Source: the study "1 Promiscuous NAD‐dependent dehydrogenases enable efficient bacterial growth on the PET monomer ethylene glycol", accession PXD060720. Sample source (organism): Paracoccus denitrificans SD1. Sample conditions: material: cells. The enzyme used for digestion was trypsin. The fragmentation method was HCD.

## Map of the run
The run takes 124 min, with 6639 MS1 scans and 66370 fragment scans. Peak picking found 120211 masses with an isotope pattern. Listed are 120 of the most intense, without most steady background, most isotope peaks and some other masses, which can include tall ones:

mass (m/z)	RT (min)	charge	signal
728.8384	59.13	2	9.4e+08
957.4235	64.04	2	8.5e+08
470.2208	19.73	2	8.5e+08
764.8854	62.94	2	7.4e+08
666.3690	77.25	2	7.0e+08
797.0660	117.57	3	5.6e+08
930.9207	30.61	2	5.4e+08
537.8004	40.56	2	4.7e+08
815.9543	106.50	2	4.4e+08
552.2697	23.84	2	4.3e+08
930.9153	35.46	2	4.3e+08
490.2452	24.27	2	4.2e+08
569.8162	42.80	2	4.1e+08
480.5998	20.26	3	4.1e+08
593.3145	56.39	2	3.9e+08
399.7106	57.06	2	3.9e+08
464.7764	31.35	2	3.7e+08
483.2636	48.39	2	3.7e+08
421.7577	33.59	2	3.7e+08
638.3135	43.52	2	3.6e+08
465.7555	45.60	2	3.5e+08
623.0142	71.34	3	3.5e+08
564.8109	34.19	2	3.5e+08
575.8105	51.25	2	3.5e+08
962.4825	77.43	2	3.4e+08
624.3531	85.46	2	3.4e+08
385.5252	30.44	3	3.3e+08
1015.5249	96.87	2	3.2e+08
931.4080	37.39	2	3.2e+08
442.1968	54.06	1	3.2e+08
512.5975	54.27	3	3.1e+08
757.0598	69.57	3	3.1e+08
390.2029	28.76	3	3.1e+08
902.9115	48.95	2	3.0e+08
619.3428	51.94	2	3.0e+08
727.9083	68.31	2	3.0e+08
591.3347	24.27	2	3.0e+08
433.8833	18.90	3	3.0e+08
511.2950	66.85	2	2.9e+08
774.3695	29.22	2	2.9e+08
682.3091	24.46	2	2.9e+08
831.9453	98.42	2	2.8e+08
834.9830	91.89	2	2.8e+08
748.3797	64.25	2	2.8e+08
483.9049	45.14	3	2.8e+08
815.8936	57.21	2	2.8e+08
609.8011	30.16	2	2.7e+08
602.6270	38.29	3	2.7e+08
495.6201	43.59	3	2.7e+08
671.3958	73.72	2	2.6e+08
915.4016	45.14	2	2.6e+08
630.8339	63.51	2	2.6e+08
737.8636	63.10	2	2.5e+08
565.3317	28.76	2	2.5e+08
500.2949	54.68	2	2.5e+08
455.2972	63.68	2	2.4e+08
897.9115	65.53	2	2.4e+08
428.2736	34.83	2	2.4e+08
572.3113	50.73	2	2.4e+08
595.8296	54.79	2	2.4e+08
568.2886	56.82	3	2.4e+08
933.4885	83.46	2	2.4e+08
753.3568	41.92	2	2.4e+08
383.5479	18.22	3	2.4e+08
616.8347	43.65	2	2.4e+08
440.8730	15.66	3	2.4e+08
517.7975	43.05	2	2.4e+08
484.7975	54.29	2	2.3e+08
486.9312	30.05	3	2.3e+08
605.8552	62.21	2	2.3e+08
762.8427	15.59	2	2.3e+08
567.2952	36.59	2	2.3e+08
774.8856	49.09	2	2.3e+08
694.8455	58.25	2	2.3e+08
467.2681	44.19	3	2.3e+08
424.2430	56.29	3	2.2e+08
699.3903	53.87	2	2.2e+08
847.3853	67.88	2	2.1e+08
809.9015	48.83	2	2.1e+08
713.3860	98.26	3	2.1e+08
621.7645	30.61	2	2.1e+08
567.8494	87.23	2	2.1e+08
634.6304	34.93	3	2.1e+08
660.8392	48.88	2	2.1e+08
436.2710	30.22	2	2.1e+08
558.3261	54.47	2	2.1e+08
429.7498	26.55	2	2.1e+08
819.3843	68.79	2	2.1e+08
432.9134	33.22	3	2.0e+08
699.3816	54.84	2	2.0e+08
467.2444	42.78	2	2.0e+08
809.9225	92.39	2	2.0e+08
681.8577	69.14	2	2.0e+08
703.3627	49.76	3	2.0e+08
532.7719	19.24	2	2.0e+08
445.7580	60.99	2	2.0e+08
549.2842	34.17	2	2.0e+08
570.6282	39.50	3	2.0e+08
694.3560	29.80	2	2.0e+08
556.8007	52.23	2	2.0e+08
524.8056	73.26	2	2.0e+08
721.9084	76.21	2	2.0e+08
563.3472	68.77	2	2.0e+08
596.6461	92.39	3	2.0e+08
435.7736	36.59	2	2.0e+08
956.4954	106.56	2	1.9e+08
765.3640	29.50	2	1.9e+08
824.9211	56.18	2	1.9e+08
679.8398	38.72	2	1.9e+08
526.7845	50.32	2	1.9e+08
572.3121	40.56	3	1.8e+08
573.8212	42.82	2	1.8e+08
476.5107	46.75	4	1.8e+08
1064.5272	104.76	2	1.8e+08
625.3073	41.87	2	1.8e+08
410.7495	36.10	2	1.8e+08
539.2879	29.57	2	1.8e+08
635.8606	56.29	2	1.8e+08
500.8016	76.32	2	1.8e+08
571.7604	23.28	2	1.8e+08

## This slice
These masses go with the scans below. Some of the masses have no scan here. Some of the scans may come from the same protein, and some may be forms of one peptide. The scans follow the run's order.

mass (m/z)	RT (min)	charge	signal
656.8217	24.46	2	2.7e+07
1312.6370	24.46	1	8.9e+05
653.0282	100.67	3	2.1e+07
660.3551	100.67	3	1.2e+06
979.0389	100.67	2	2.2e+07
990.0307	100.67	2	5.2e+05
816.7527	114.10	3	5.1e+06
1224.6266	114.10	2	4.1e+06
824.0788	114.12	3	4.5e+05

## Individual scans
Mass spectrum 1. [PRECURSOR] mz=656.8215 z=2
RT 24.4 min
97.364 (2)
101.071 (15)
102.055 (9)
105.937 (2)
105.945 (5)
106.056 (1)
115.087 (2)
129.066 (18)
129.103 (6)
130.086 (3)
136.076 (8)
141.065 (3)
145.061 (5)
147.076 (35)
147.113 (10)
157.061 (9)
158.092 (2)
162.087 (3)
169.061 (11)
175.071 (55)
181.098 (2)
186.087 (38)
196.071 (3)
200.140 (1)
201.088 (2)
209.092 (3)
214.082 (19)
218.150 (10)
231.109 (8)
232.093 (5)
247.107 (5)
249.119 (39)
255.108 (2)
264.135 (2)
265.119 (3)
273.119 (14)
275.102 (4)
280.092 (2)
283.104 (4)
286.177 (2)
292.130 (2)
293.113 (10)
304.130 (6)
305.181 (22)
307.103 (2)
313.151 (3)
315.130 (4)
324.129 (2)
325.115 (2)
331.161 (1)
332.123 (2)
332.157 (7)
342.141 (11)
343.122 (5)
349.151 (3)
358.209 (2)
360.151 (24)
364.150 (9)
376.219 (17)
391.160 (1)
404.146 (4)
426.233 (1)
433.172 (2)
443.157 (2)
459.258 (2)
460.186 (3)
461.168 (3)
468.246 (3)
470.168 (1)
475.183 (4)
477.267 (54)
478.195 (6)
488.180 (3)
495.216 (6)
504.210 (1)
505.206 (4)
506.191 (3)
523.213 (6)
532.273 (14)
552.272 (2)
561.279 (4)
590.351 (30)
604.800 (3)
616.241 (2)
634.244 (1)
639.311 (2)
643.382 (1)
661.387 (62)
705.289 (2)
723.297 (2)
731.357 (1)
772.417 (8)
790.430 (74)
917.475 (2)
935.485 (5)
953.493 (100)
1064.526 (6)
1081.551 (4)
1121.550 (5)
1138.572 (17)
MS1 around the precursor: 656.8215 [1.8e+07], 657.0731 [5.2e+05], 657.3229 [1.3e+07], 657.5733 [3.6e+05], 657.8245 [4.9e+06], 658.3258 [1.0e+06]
Peptide call: SSGQYEAITASAK, probability 99%
Protein: NAD-dependent epimerase/dehydratase (Pden_0492, A1AZB0)
Fragment matches: y1 +K 147.113, y2 +A 218.150, y3 +S 305.181, y4 +A 376.219, y5 +T 477.267, y6 +I 590.351, y7 +A 661.387, y8 +E 790.430, y9 +Y 953.493, y10 +Q 1081.551, y11 +G 1138.572, b2 +SS 175.071, b3 +G 232.093, b4 +Q 360.151, b5 +Y 523.213, b7 +EA 723.297, y1-H2O 129.103, y1-NH3 130.086, y2-H2O 200.140, y4-H2O 358.209, y5-H2O 459.258, y7-H2O 643.382, y8-H2O 772.417, y9-H2O 935.485, y9-H2O++ 468.246, y10-NH3 1064.526, y10-H2O++ 532.273, y11-NH3 1121.550, y11-NH3++ 561.279, b2-H2O 157.061, b3-H2O 214.082, b4-H2O 342.141, b4-NH3 343.122, b5-H2O 505.206, b5-NH3 506.191, b6-H2O 634.244, b7-H2O 705.289, a2 147.076, a4 332.157, a5 495.216, internal-SG 145.061, internal-GQ-CO 158.092, internal-GQ 186.087, internal-EA 201.088, internal-SGQ-H2O 255.108, internal-QY-CO 264.135, internal-YE-CO 265.119, internal-SGQ 273.119, internal-YE-H2O 275.102, internal-AIT 286.177, internal-QY 292.130, internal-YE 293.113, internal-TASA 331.161, internal-GQY 349.151, internal-YEA 364.150, internal-GQYE 478.195, immonium Q 101.071, immonium E 102.055, immonium Y 136.076

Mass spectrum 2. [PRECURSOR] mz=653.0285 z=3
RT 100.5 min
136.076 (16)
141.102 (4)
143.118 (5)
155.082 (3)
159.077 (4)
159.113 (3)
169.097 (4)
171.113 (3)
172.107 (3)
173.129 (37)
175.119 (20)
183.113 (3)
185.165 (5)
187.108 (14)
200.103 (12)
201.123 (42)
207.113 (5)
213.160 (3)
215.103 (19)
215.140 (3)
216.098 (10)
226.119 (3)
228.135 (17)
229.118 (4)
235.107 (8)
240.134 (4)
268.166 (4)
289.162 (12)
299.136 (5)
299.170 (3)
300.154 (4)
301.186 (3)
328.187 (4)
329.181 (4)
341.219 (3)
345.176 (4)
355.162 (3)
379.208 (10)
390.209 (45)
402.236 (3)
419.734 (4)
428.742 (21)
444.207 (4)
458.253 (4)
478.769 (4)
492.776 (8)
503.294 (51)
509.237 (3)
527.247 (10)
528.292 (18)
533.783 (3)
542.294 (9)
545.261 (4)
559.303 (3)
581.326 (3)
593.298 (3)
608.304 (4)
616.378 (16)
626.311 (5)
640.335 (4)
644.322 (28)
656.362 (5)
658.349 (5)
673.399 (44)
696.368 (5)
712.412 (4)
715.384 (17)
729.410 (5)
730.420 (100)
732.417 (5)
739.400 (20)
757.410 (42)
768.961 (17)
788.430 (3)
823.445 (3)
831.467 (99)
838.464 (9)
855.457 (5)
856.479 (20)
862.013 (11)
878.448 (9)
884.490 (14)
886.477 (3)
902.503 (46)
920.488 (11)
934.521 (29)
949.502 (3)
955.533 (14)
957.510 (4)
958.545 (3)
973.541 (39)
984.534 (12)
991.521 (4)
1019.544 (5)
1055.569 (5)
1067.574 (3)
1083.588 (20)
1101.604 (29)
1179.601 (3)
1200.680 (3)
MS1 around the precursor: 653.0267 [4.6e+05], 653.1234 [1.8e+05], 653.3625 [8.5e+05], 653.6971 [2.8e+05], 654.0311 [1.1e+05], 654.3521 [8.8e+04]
Peptide call: VTGSALDLVQAATGGLLTNR, probability 99%
Protein: NAD-dependent epimerase/dehydratase (Pden_0492, A1AZB0)
Fragment matches: y1 +R 175.119, y2 +N 289.162, y3 +T 390.209, y4 +L 503.294, y5 +L 616.378, y6 +G 673.399, y7 +G 730.420, y8 +T 831.467, y9 +A 902.503, y10 +A 973.541, y11 +Q 1101.604, y12 +V 1200.680, b2 +VT 201.123, b4 +GS 345.176, b7 +ALD 644.322, b8 +L 757.410, b9 +V 856.479, b10 +Q 984.534, b11 +A 1055.569, y7-H2O 712.412, y9-H2O 884.490, y10-H2O 955.533, y11-H2O 1083.588, y11-H2O++ 542.294, b2-H2O 183.113, b3-H2O 240.134, b7-H2O 626.311, b8-H2O 739.400, b9-H2O 838.464, a2 173.129, a8 729.410, internal-GL-CO 143.118, internal-TG 159.077, internal-GL 171.113, internal-QA-CO 172.107, internal-LV-CO 185.165, internal-QA 200.103, internal-LV 213.160, internal-LT 215.140, internal-TN 216.098, internal-VQ 228.135, internal-LD 229.118, internal-VQA 299.170, internal-ALD 300.154, internal-DLV 328.187, internal-LTN 329.181, internal-LVQ 341.219

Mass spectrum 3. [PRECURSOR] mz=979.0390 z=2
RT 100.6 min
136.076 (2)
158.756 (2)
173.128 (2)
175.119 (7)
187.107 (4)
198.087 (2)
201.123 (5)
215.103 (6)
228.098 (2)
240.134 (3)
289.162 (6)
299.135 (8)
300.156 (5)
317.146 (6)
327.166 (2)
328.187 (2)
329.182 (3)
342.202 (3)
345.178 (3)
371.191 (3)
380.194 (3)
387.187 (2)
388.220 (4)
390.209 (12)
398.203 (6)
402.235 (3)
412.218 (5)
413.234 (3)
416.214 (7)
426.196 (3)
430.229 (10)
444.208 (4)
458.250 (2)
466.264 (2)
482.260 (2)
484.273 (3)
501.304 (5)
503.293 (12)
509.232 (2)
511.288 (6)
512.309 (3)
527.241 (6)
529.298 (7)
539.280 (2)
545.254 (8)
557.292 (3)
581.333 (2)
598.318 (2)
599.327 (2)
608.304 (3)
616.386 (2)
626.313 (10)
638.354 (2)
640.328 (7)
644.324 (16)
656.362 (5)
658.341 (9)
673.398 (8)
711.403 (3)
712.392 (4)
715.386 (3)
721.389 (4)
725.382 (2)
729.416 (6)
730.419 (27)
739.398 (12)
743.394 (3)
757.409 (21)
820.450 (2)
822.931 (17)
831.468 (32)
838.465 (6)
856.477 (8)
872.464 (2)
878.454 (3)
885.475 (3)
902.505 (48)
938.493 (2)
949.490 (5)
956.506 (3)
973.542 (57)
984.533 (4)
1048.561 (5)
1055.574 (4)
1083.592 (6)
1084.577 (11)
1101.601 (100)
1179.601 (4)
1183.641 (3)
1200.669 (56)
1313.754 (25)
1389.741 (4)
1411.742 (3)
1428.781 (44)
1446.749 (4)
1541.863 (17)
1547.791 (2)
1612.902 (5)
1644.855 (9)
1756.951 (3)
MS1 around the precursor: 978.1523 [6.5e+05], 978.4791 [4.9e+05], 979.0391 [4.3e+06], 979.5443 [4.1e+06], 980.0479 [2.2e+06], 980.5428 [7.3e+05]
Same neutral mass as scan 2, at another charge and at about the same time. The peaks in common include scan 2's y4, y6, y7, y8, y9, y10, y11 and y12.
Peptide call: VTGSALDLVQAATGGLLTNR, probability 99%
Protein: NAD-dependent epimerase/dehydratase (Pden_0492, A1AZB0)
Fragment matches: y1 +R 175.119, y2 +N 289.162, y3 +T 390.209, y4 +L 503.293, y6 +GL 673.398, y7 +G 730.419, y8 +T 831.468, y9 +A 902.505, y10 +A 973.542, y11 +Q 1101.601, y12 +V 1200.669, y13 +L 1313.754, y14 +D 1428.781, y15 +L 1541.863, y16 +A 1612.902, y18 +GS 1756.951, b2 +VT 201.123, b4 +GS 345.178, b5 +A 416.214, b6 +L 529.298, b7 +D 644.324, b8 +L 757.409, b9 +V 856.477, b10 +Q 984.533, b11 +A 1055.574, y9-NH3 885.475, y11-H2O 1083.592, y11-NH3 1084.577, y12-NH3 1183.641, y14-NH3 1411.742, b3-H2O 240.134, b4-H2O 327.166, b5-H2O 398.203, b6-H2O 511.288, b7-H2O 626.313, b8-H2O 739.398, b9-H2O 838.465, a2 173.128, a5 388.220, a6 501.304, a8 729.416, internal-ALD 300.156, internal-TGSA 317.146, internal-DLV 328.187, internal-LTN 329.182, internal-LDL 342.202, internal-SALD 387.187

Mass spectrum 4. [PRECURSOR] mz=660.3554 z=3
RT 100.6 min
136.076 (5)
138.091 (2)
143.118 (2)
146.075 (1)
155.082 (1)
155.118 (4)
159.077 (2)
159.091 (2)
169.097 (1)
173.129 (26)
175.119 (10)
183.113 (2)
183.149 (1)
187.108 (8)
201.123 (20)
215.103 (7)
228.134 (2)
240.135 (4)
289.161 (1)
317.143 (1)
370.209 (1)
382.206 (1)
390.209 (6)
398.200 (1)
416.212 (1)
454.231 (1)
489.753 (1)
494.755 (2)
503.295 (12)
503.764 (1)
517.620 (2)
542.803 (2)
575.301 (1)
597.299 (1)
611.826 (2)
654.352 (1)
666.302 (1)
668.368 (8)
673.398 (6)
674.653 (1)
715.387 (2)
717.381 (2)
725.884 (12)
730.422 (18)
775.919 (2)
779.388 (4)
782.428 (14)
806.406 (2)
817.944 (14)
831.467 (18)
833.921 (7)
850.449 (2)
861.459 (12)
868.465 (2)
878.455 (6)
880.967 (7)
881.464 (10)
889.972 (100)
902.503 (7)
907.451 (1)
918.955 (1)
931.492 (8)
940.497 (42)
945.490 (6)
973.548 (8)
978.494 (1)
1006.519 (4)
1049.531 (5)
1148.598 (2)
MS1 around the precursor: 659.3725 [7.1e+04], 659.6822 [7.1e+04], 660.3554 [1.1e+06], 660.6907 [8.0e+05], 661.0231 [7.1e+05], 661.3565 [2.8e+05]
Relative to scan 2, the neutral mass is about 21.98 Da heavier. The peaks in common include scan 2's y2, y3, y4, y6, y7, y8, y9 and y10. Shifted by that mass: scan 2's b7 to 666.302, b8 to 779.388, b9 to 878.455, b10 to 1006.519.
Peptide call: VTGSALDLVQAATGGLLTNR plus a sodium ion in place of a proton (+21.982 Da), site not determined, probability 90%
Protein: NAD-dependent epimerase/dehydratase (Pden_0492, A1AZB0)
Fragment matches: y1 +R 175.119, y2 +N 289.161, y3 +T 390.209, y4 +L 503.295, y6 +GL 673.398, y7 +G 730.422, y8 +T 831.467, y9 +A 902.503, y10 +A 973.548, y14++ 725.884, y15++ +L 782.428, y16++ +A 817.944, y17++ +S 861.459, y18++ +G 889.972, y19++ +T 940.497, b2 +VT 201.123, b5 +GSA 416.212, b7 +LD(na) 666.302, b8 +L 779.388, b9 +V 878.455, b10 +Q 1006.519, b12 +AA 1148.598, y14-NH3++ 717.381, y18-H2O++ 880.967, y18-NH3++ 881.464, y19-H2O++ 931.492, b2-H2O 183.113, b3-H2O 240.135, b5-H2O 398.200, a2 173.129, p-H2O+++ 654.352, internal-TG 159.077, internal-VQ 228.134, internal-TGSA 317.143, internal-VQAA 370.209

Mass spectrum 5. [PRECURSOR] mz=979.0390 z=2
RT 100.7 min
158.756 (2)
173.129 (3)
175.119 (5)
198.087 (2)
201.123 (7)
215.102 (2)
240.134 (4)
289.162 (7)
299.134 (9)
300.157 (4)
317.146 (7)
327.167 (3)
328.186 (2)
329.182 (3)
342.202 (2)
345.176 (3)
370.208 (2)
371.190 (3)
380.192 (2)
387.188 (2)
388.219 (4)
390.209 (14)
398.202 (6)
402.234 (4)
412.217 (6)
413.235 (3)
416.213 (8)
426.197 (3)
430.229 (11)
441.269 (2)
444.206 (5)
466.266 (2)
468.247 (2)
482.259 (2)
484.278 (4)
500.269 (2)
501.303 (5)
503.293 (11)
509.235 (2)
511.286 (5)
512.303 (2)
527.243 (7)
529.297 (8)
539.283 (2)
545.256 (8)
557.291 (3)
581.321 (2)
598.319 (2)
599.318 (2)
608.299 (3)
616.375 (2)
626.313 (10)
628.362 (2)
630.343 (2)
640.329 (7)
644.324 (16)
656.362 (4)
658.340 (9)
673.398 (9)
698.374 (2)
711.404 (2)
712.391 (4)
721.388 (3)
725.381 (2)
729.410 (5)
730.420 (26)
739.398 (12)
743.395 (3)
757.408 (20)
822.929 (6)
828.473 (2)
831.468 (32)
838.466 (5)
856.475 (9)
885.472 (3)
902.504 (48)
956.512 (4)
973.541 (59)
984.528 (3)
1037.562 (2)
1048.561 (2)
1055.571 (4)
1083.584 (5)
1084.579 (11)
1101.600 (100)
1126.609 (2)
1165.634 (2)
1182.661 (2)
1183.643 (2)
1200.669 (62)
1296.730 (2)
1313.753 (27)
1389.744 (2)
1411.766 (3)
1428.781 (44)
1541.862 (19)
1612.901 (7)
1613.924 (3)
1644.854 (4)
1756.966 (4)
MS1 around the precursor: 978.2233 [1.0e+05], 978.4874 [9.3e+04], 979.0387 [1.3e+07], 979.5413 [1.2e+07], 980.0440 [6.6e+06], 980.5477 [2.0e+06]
Same precursor as scan 3 and at about the same time. Shared peaks include scan 3's y10, y11, y12, y13, y14, y15, y16 and y18.
Peptide call: VTGSALDLVQAATGGLLTNR, probability 99%
Protein: NAD-dependent epimerase/dehydratase (Pden_0492, A1AZB0)
Fragment matches: y1 +R 175.119, y2 +N 289.162, y3 +T 390.209, y4 +L 503.293, y5 +L 616.375, y6 +G 673.398, y7 +G 730.420, y8 +T 831.468, y9 +A 902.504, y10 +A 973.541, y11 +Q 1101.600, y12 +V 1200.669, y13 +L 1313.753, y14 +D 1428.781, y15 +L 1541.862, y16 +A 1612.901, y18 +GS 1756.966, b2 +VT 201.123, b4 +GS 345.176, b5 +A 416.213, b6 +L 529.297, b7 +D 644.324, b8 +L 757.408, b9 +V 856.475, b10 +Q 984.528, b11 +A 1055.571, b12 +A 1126.609, y9-NH3 885.472, y10-NH3 956.512, y11-H2O 1083.584, y11-NH3 1084.579, y12-H2O 1182.661, y12-NH3 1183.643, y13-NH3 1296.730, b3-H2O 240.134, b4-H2O 327.167, b5-H2O 398.202, b6-H2O 511.286, b7-H2O 626.313, b8-H2O 739.398, b9-H2O 838.466, b11-H2O 1037.562, a2 173.129, a5 388.219, a6 501.303, a8 729.410, internal-ALD 300.157, internal-TGSA 317.146, internal-DLV 328.186, internal-LTN 329.182, internal-LDL 342.202, internal-VQAA 370.208, internal-SALD 387.188, internal-LDLV 441.269

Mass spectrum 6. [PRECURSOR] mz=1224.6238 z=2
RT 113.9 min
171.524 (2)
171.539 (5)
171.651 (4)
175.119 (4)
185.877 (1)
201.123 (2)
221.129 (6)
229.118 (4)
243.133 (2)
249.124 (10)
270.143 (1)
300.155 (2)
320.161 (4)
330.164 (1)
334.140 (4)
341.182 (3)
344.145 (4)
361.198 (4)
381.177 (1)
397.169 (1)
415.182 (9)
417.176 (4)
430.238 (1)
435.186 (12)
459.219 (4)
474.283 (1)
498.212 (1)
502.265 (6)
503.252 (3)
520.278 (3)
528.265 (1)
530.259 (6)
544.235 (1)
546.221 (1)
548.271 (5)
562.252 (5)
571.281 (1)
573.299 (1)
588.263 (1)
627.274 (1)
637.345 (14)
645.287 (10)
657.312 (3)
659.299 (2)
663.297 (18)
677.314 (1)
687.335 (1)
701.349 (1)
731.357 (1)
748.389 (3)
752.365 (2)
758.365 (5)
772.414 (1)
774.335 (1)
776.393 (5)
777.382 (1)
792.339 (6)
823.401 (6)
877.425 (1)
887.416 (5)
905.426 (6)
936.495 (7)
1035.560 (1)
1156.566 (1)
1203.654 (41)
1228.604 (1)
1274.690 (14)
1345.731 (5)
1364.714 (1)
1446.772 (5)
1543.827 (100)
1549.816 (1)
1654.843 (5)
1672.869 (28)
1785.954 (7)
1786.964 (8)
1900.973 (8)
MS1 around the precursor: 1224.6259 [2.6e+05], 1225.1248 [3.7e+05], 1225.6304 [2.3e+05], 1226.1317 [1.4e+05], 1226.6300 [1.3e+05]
Peptide call: TFADLDIEPTAAPAVIADYLWR, probability 99%
Protein: NAD-dependent epimerase/dehydratase (Pden_0492, A1AZB0)
Fragment matches: y1 +R 175.119, y2 +W 361.198, y3 +L 474.283, y4 +Y 637.345, y5 +D 752.365, y6 +A 823.401, y7 +I 936.495, y8 +V 1035.560, y10 +PA 1203.654, y11 +A 1274.690, y12 +A 1345.731, y13 +T 1446.772, y14 +P 1543.827, y14++ 772.414, y15 +E 1672.869, y16 +I 1785.954, y17 +D 1900.973, b2 +TF 249.124, b3 +A 320.161, b4 +D 435.186, b5 +L 548.271, b6 +D 663.297, b8 +IE 905.426, y15-H2O 1654.843, b4-H2O 417.176, b5-H2O 530.259, b6-H2O 645.287, b7-H2O 758.365, b8-H2O 887.416, a2 221.129, a5 520.278, a8 877.425, internal-DL-CO 201.123, internal-DL 229.118, internal-IE 243.133, internal-PTA 270.143, internal-ADL 300.155, internal-FAD 334.140, internal-PTAA 341.182, internal-DLD 344.145, internal-ADLD 415.182, y16 iso1 1786.964

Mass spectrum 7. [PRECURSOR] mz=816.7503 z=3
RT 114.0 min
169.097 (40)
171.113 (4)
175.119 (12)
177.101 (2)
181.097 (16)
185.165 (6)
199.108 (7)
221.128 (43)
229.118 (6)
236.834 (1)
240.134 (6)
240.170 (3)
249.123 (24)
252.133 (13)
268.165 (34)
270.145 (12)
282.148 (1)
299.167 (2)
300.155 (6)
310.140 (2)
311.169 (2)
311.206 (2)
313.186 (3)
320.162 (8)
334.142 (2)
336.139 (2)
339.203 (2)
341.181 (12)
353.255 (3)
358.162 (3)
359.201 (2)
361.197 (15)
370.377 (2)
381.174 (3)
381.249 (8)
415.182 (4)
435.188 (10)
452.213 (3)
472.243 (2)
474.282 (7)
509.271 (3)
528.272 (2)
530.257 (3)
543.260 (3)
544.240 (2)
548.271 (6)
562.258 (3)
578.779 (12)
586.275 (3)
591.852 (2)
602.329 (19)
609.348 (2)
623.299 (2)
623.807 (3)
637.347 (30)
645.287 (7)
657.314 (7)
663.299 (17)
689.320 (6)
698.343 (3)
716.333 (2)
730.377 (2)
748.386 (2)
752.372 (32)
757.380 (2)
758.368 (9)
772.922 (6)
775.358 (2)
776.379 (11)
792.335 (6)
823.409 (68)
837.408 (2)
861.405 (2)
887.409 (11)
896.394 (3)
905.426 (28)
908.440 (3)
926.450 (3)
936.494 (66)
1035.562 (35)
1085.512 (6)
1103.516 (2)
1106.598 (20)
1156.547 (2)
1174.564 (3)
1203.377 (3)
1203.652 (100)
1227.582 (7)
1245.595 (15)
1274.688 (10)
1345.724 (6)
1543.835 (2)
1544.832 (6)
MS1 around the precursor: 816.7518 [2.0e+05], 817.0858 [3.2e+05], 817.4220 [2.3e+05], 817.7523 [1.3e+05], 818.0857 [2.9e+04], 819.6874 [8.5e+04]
Same neutral mass as scan 6, at another charge and at about the same time. The peaks in common include scan 6's y5, y6, y7, y8, y10, y11, y12 and y14.
Peptide call: TFADLDIEPTAAPAVIADYLWR, probability 99%
Protein: NAD-dependent epimerase/dehydratase (Pden_0492, A1AZB0)
Fragment matches: y1 +R 175.119, y2 +W 361.197, y3 +L 474.282, y4 +Y 637.347, y5 +D 752.372, y6 +A 823.409, y7 +I 936.494, y8 +V 1035.562, y9 +A 1106.598, y10 +P 1203.652, y10++ 602.329, y11 +A 1274.688, y12 +A 1345.724, y14 +PT 1543.835, b2 +TF 249.123, b3 +A 320.162, b4 +D 435.188, b5 +L 548.271, b6 +D 663.299, b7 +I 776.379, b8 +E 905.426, b10 +PT 1103.516, b11 +A 1174.564, b12 +A 1245.595, b5-H2O 530.257, b6-H2O 645.287, b7-H2O 758.368, b8-H2O 887.409, b10-H2O 1085.512, b11-H2O 1156.547, b12-H2O 1227.582, a2 221.128, a7 748.386, internal-AP 169.097, internal-AV 171.113, internal-PT-H2O 181.097, internal-PT 199.108, internal-DL 229.118, internal-AAP 240.134, internal-PTA-H2O 252.133, internal-PAV 268.165, internal-PTA 270.145, internal-ADL 300.155, internal-AAPA 311.169, internal-FAD 334.142, internal-APAV 339.203, internal-PTAA 341.181, internal-DIE 358.162, internal-PAVI 381.249, internal-ADLD 415.182, internal-PTAAPA 509.271

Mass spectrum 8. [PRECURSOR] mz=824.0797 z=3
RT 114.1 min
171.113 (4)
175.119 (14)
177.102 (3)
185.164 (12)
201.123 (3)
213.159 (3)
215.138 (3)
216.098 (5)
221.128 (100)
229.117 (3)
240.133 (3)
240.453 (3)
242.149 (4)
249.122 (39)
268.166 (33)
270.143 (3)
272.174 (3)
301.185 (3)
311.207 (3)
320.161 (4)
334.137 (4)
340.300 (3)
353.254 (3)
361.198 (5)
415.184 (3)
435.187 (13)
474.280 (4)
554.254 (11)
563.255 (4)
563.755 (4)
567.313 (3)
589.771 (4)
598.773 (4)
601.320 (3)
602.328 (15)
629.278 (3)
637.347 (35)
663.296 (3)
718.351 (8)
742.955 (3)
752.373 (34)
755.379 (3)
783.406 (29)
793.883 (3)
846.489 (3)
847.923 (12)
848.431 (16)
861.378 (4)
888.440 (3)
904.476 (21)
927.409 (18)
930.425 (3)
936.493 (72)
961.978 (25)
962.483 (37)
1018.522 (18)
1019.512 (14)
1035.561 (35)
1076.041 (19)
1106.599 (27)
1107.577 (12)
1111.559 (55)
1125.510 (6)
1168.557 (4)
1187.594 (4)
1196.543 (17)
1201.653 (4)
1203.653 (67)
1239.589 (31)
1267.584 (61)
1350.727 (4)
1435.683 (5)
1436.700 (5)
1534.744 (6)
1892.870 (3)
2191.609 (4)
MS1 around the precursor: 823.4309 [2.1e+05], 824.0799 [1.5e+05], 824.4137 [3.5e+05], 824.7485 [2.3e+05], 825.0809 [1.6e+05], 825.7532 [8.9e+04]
Against scan 6, this peptide measures about 21.98 Da heavier. The peaks in common include that scan's y1, y2, y3, y4, y5, y7, y8 and y10. Moved by the same mass: that scan's b8 to 927.409.
Peptide call: TFADLDIEPTAAPAVIADYLWR with a sodium ion in place of a proton (+21.982 Da); the site is not settled, probability 90%
Protein: NAD-dependent epimerase/dehydratase (Pden_0492, A1AZB0)
Fragment matches: y1 +R 175.119, y2 +W 361.198, y3 +L 474.280, y4 +Y 637.347, y5 +D 752.373, y7 +IA 936.493, y8 +V 1035.561, y9 +A 1106.599, y10 +P 1203.653, y10++ 602.328, y15++ 847.923, y16++ +I 904.476, y17++ +D 961.978, y18++ +L 1018.522, y19++ +D 1076.041, y20++ +A 1111.559, b2 +TF 249.122, b3 +A 320.161, b4 +D 435.187, b6 +LD 663.296, b8 +IE(na) 927.409, b10 +PT 1125.510, b11 +A 1196.543, b12 +A 1267.584, b14 +PA 1435.683, b15 +V 1534.744, a2 221.128, a11 1168.557, a12 1239.589, internal-AV 171.113, internal-VI-CO 185.164, internal-DL-CO 201.123, internal-VI 213.159, internal-DL 229.117, internal-AAP 240.133, internal-PAV 268.166, internal-PTA 270.143, internal-FAD 334.137, internal-ADLD 415.184, internal-PAVIAD 567.313, y15++ iso1 848.431, y17++ iso1 962.483

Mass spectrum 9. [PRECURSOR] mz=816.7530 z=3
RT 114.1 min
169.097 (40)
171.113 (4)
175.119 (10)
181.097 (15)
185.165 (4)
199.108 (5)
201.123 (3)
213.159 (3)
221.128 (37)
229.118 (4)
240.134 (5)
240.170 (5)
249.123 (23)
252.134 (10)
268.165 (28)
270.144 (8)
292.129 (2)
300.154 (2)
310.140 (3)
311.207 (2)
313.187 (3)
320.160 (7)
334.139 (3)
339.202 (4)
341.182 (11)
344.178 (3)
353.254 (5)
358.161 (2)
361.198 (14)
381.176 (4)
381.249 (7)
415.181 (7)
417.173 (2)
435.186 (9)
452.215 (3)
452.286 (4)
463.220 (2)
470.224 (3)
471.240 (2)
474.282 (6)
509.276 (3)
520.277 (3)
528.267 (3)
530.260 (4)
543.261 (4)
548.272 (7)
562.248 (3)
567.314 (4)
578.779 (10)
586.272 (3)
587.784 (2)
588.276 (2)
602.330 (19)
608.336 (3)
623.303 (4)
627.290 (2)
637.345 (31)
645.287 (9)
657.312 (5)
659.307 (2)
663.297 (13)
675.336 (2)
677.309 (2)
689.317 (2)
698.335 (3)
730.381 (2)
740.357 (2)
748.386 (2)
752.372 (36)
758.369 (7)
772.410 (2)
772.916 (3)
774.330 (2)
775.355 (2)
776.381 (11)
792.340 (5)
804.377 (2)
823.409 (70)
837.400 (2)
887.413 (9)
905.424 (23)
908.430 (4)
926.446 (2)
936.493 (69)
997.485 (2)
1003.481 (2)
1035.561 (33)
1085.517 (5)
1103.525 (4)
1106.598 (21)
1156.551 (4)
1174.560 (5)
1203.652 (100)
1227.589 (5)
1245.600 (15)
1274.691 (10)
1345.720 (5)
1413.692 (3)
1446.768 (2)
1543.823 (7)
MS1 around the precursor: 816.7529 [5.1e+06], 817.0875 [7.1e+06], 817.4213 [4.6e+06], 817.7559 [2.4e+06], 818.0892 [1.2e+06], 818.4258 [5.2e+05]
Same neutral mass as scan 6, in a different charge state and at about the same time. Shared peaks include that scan's y7, y8, y10, y11, y12, y13, y14 and y14++.
Peptide call: TFADLDIEPTAAPAVIADYLWR, probability 99%
Protein: NAD-dependent epimerase/dehydratase (Pden_0492, A1AZB0)
Fragment matches: y1 +R 175.119, y2 +W 361.198, y3 +L 474.282, y4 +Y 637.345, y5 +D 752.372, y6 +A 823.409, y7 +I 936.493, y8 +V 1035.561, y9 +A 1106.598, y10 +P 1203.652, y10++ 602.330, y11 +A 1274.691, y12 +A 1345.720, y13 +T 1446.768, y14 +P 1543.823, y14++ 772.410, b2 +TF 249.123, b3 +A 320.160, b4 +D 435.186, b5 +L 548.272, b6 +D 663.297, b7 +I 776.381, b8 +E 905.424, b10 +PT 1103.525, b11 +A 1174.560, b12 +A 1245.600, b14 +PA 1413.692, y8-H2O++ 509.276, b4-H2O 417.173, b5-H2O 530.260, b6-H2O 645.287, b7-H2O 758.369, b8-H2O 887.413, b10-H2O 1085.517, b11-H2O 1156.551, b12-H2O 1227.589, a2 221.128, a5 520.277, a7 748.386, internal-AP 169.097, internal-AV 171.113, internal-PT-H2O 181.097, internal-VI-CO 185.165, internal-PT 199.108, internal-DL-CO 201.123, internal-VI 213.159, internal-DL 229.118, internal-AAP 240.134, internal-PTA-H2O 252.134, internal-PAV 268.165, internal-PTA 270.144, internal-ADL 300.154, internal-FAD 334.139, internal-APAV 339.202, internal-PTAA 341.182, internal-DIE 358.161, internal-PAVI 381.249, internal-ADLD 415.181, internal-PAVIA 452.286, internal-IADY 463.220, internal-PAVIAD 567.314, y14++ iso1 772.916

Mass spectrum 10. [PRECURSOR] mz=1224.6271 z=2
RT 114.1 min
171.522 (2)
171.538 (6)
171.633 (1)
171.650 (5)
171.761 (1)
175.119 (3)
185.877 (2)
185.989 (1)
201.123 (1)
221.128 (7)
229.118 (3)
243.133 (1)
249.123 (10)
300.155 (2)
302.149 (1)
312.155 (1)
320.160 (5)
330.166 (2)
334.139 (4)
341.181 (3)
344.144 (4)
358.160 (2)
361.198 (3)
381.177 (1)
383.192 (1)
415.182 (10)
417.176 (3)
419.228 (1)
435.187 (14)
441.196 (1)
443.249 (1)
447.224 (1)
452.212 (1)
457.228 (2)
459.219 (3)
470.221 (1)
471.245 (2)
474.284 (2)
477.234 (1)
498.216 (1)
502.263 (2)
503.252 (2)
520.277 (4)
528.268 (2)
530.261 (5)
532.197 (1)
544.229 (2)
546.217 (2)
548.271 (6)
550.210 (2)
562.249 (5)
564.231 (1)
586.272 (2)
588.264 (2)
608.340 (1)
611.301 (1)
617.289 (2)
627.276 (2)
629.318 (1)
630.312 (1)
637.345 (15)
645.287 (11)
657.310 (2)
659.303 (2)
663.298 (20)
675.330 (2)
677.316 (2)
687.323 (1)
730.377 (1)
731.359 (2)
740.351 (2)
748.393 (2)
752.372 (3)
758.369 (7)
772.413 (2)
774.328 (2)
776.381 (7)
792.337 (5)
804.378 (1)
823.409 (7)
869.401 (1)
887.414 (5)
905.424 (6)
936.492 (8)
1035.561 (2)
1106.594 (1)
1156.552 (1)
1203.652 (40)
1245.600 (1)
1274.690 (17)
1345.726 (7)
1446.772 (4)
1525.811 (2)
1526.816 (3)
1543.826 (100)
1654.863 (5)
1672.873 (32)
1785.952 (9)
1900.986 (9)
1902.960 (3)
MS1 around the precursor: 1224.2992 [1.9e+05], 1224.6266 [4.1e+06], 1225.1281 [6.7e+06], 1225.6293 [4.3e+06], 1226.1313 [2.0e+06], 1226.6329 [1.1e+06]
The same neutral mass as scan 9, at another charge and at about the same time. Shared peaks include that scan's y8, y9, y10, y11, y12, y13, y14 and y14++.
Peptide call: TFADLDIEPTAAPAVIADYLWR, probability 99%
Protein: NAD-dependent epimerase/dehydratase (Pden_0492, A1AZB0)
Fragment matches: y1 +R 175.119, y2 +W 361.198, y3 +L 474.284, y4 +Y 637.345, y5 +D 752.372, y6 +A 823.409, y7 +I 936.492, y8 +V 1035.561, y9 +A 1106.594, y10 +P 1203.652, y11 +A 1274.690, y12 +A 1345.726, y13 +T 1446.772, y14 +P 1543.826, y14++ 772.413, y15 +E 1672.873, y16 +I 1785.952, y17 +D 1900.986, b2 +TF 249.123, b3 +A 320.160, b4 +D 435.187, b5 +L 548.271, b6 +D 663.298, b7 +I 776.381, b8 +E 905.424, b12 1245.600, y14-H2O 1525.811, y15-H2O 1654.863, b3-H2O 302.149, b4-H2O 417.176, b5-H2O 530.261, b6-H2O 645.287, b7-H2O 758.369, b8-H2O 887.414, b11-H2O 1156.552, a2 221.128, a5 520.277, internal-DL-CO 201.123, internal-DL 229.118, internal-IE 243.133, internal-ADL 300.155, internal-FAD 334.139, internal-PTAA 341.181, internal-DLD 344.144, internal-DIE 358.160, internal-ADLD 415.182, internal-FADL 447.224, internal-DLDI 457.228, internal-LDIE 471.245, y14-H2O iso1 1526.816

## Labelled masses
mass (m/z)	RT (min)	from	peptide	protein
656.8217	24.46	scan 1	SSGQYEAITASAK	NAD-dependent epimerase/dehydratase (A1AZB0)
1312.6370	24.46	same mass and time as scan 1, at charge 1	SSGQYEAITASAK	NAD-dependent epimerase/dehydratase (A1AZB0)
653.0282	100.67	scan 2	VTGSALDLVQAATGGLLTNR	NAD-dependent epimerase/dehydratase (A1AZB0)
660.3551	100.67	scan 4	VTGSALDLVQAATGGLLTNR with a sodium ion in place of a proton (+21.982 Da); the site is not settled	NAD-dependent epimerase/dehydratase (A1AZB0)
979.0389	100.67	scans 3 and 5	VTGSALDLVQAATGGLLTNR	NAD-dependent epimerase/dehydratase (A1AZB0)
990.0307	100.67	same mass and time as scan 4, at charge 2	VTGSALDLVQAATGGLLTNR, carrying a sodium ion in place of a proton (+21.982 Da) at an undetermined site	NAD-dependent epimerase/dehydratase (A1AZB0)
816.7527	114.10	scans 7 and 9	TFADLDIEPTAAPAVIADYLWR	NAD-dependent epimerase/dehydratase (A1AZB0)
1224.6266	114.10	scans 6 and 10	TFADLDIEPTAAPAVIADYLWR	NAD-dependent epimerase/dehydratase (A1AZB0)
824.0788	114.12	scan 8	TFADLDIEPTAAPAVIADYLWR with a sodium ion in place of a proton (+21.982 Da) (unlocalised)	NAD-dependent epimerase/dehydratase (A1AZB0)

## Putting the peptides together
- Scans 1, 2, 3, 4, 5, 6, 7, 8, 9 and 10: 3 peptides of NAD-dependent epimerase/dehydratase (Pden_0492, A1AZB0). These scans cover residues 248-267, 289-310 and 313-325 of its 330 residues.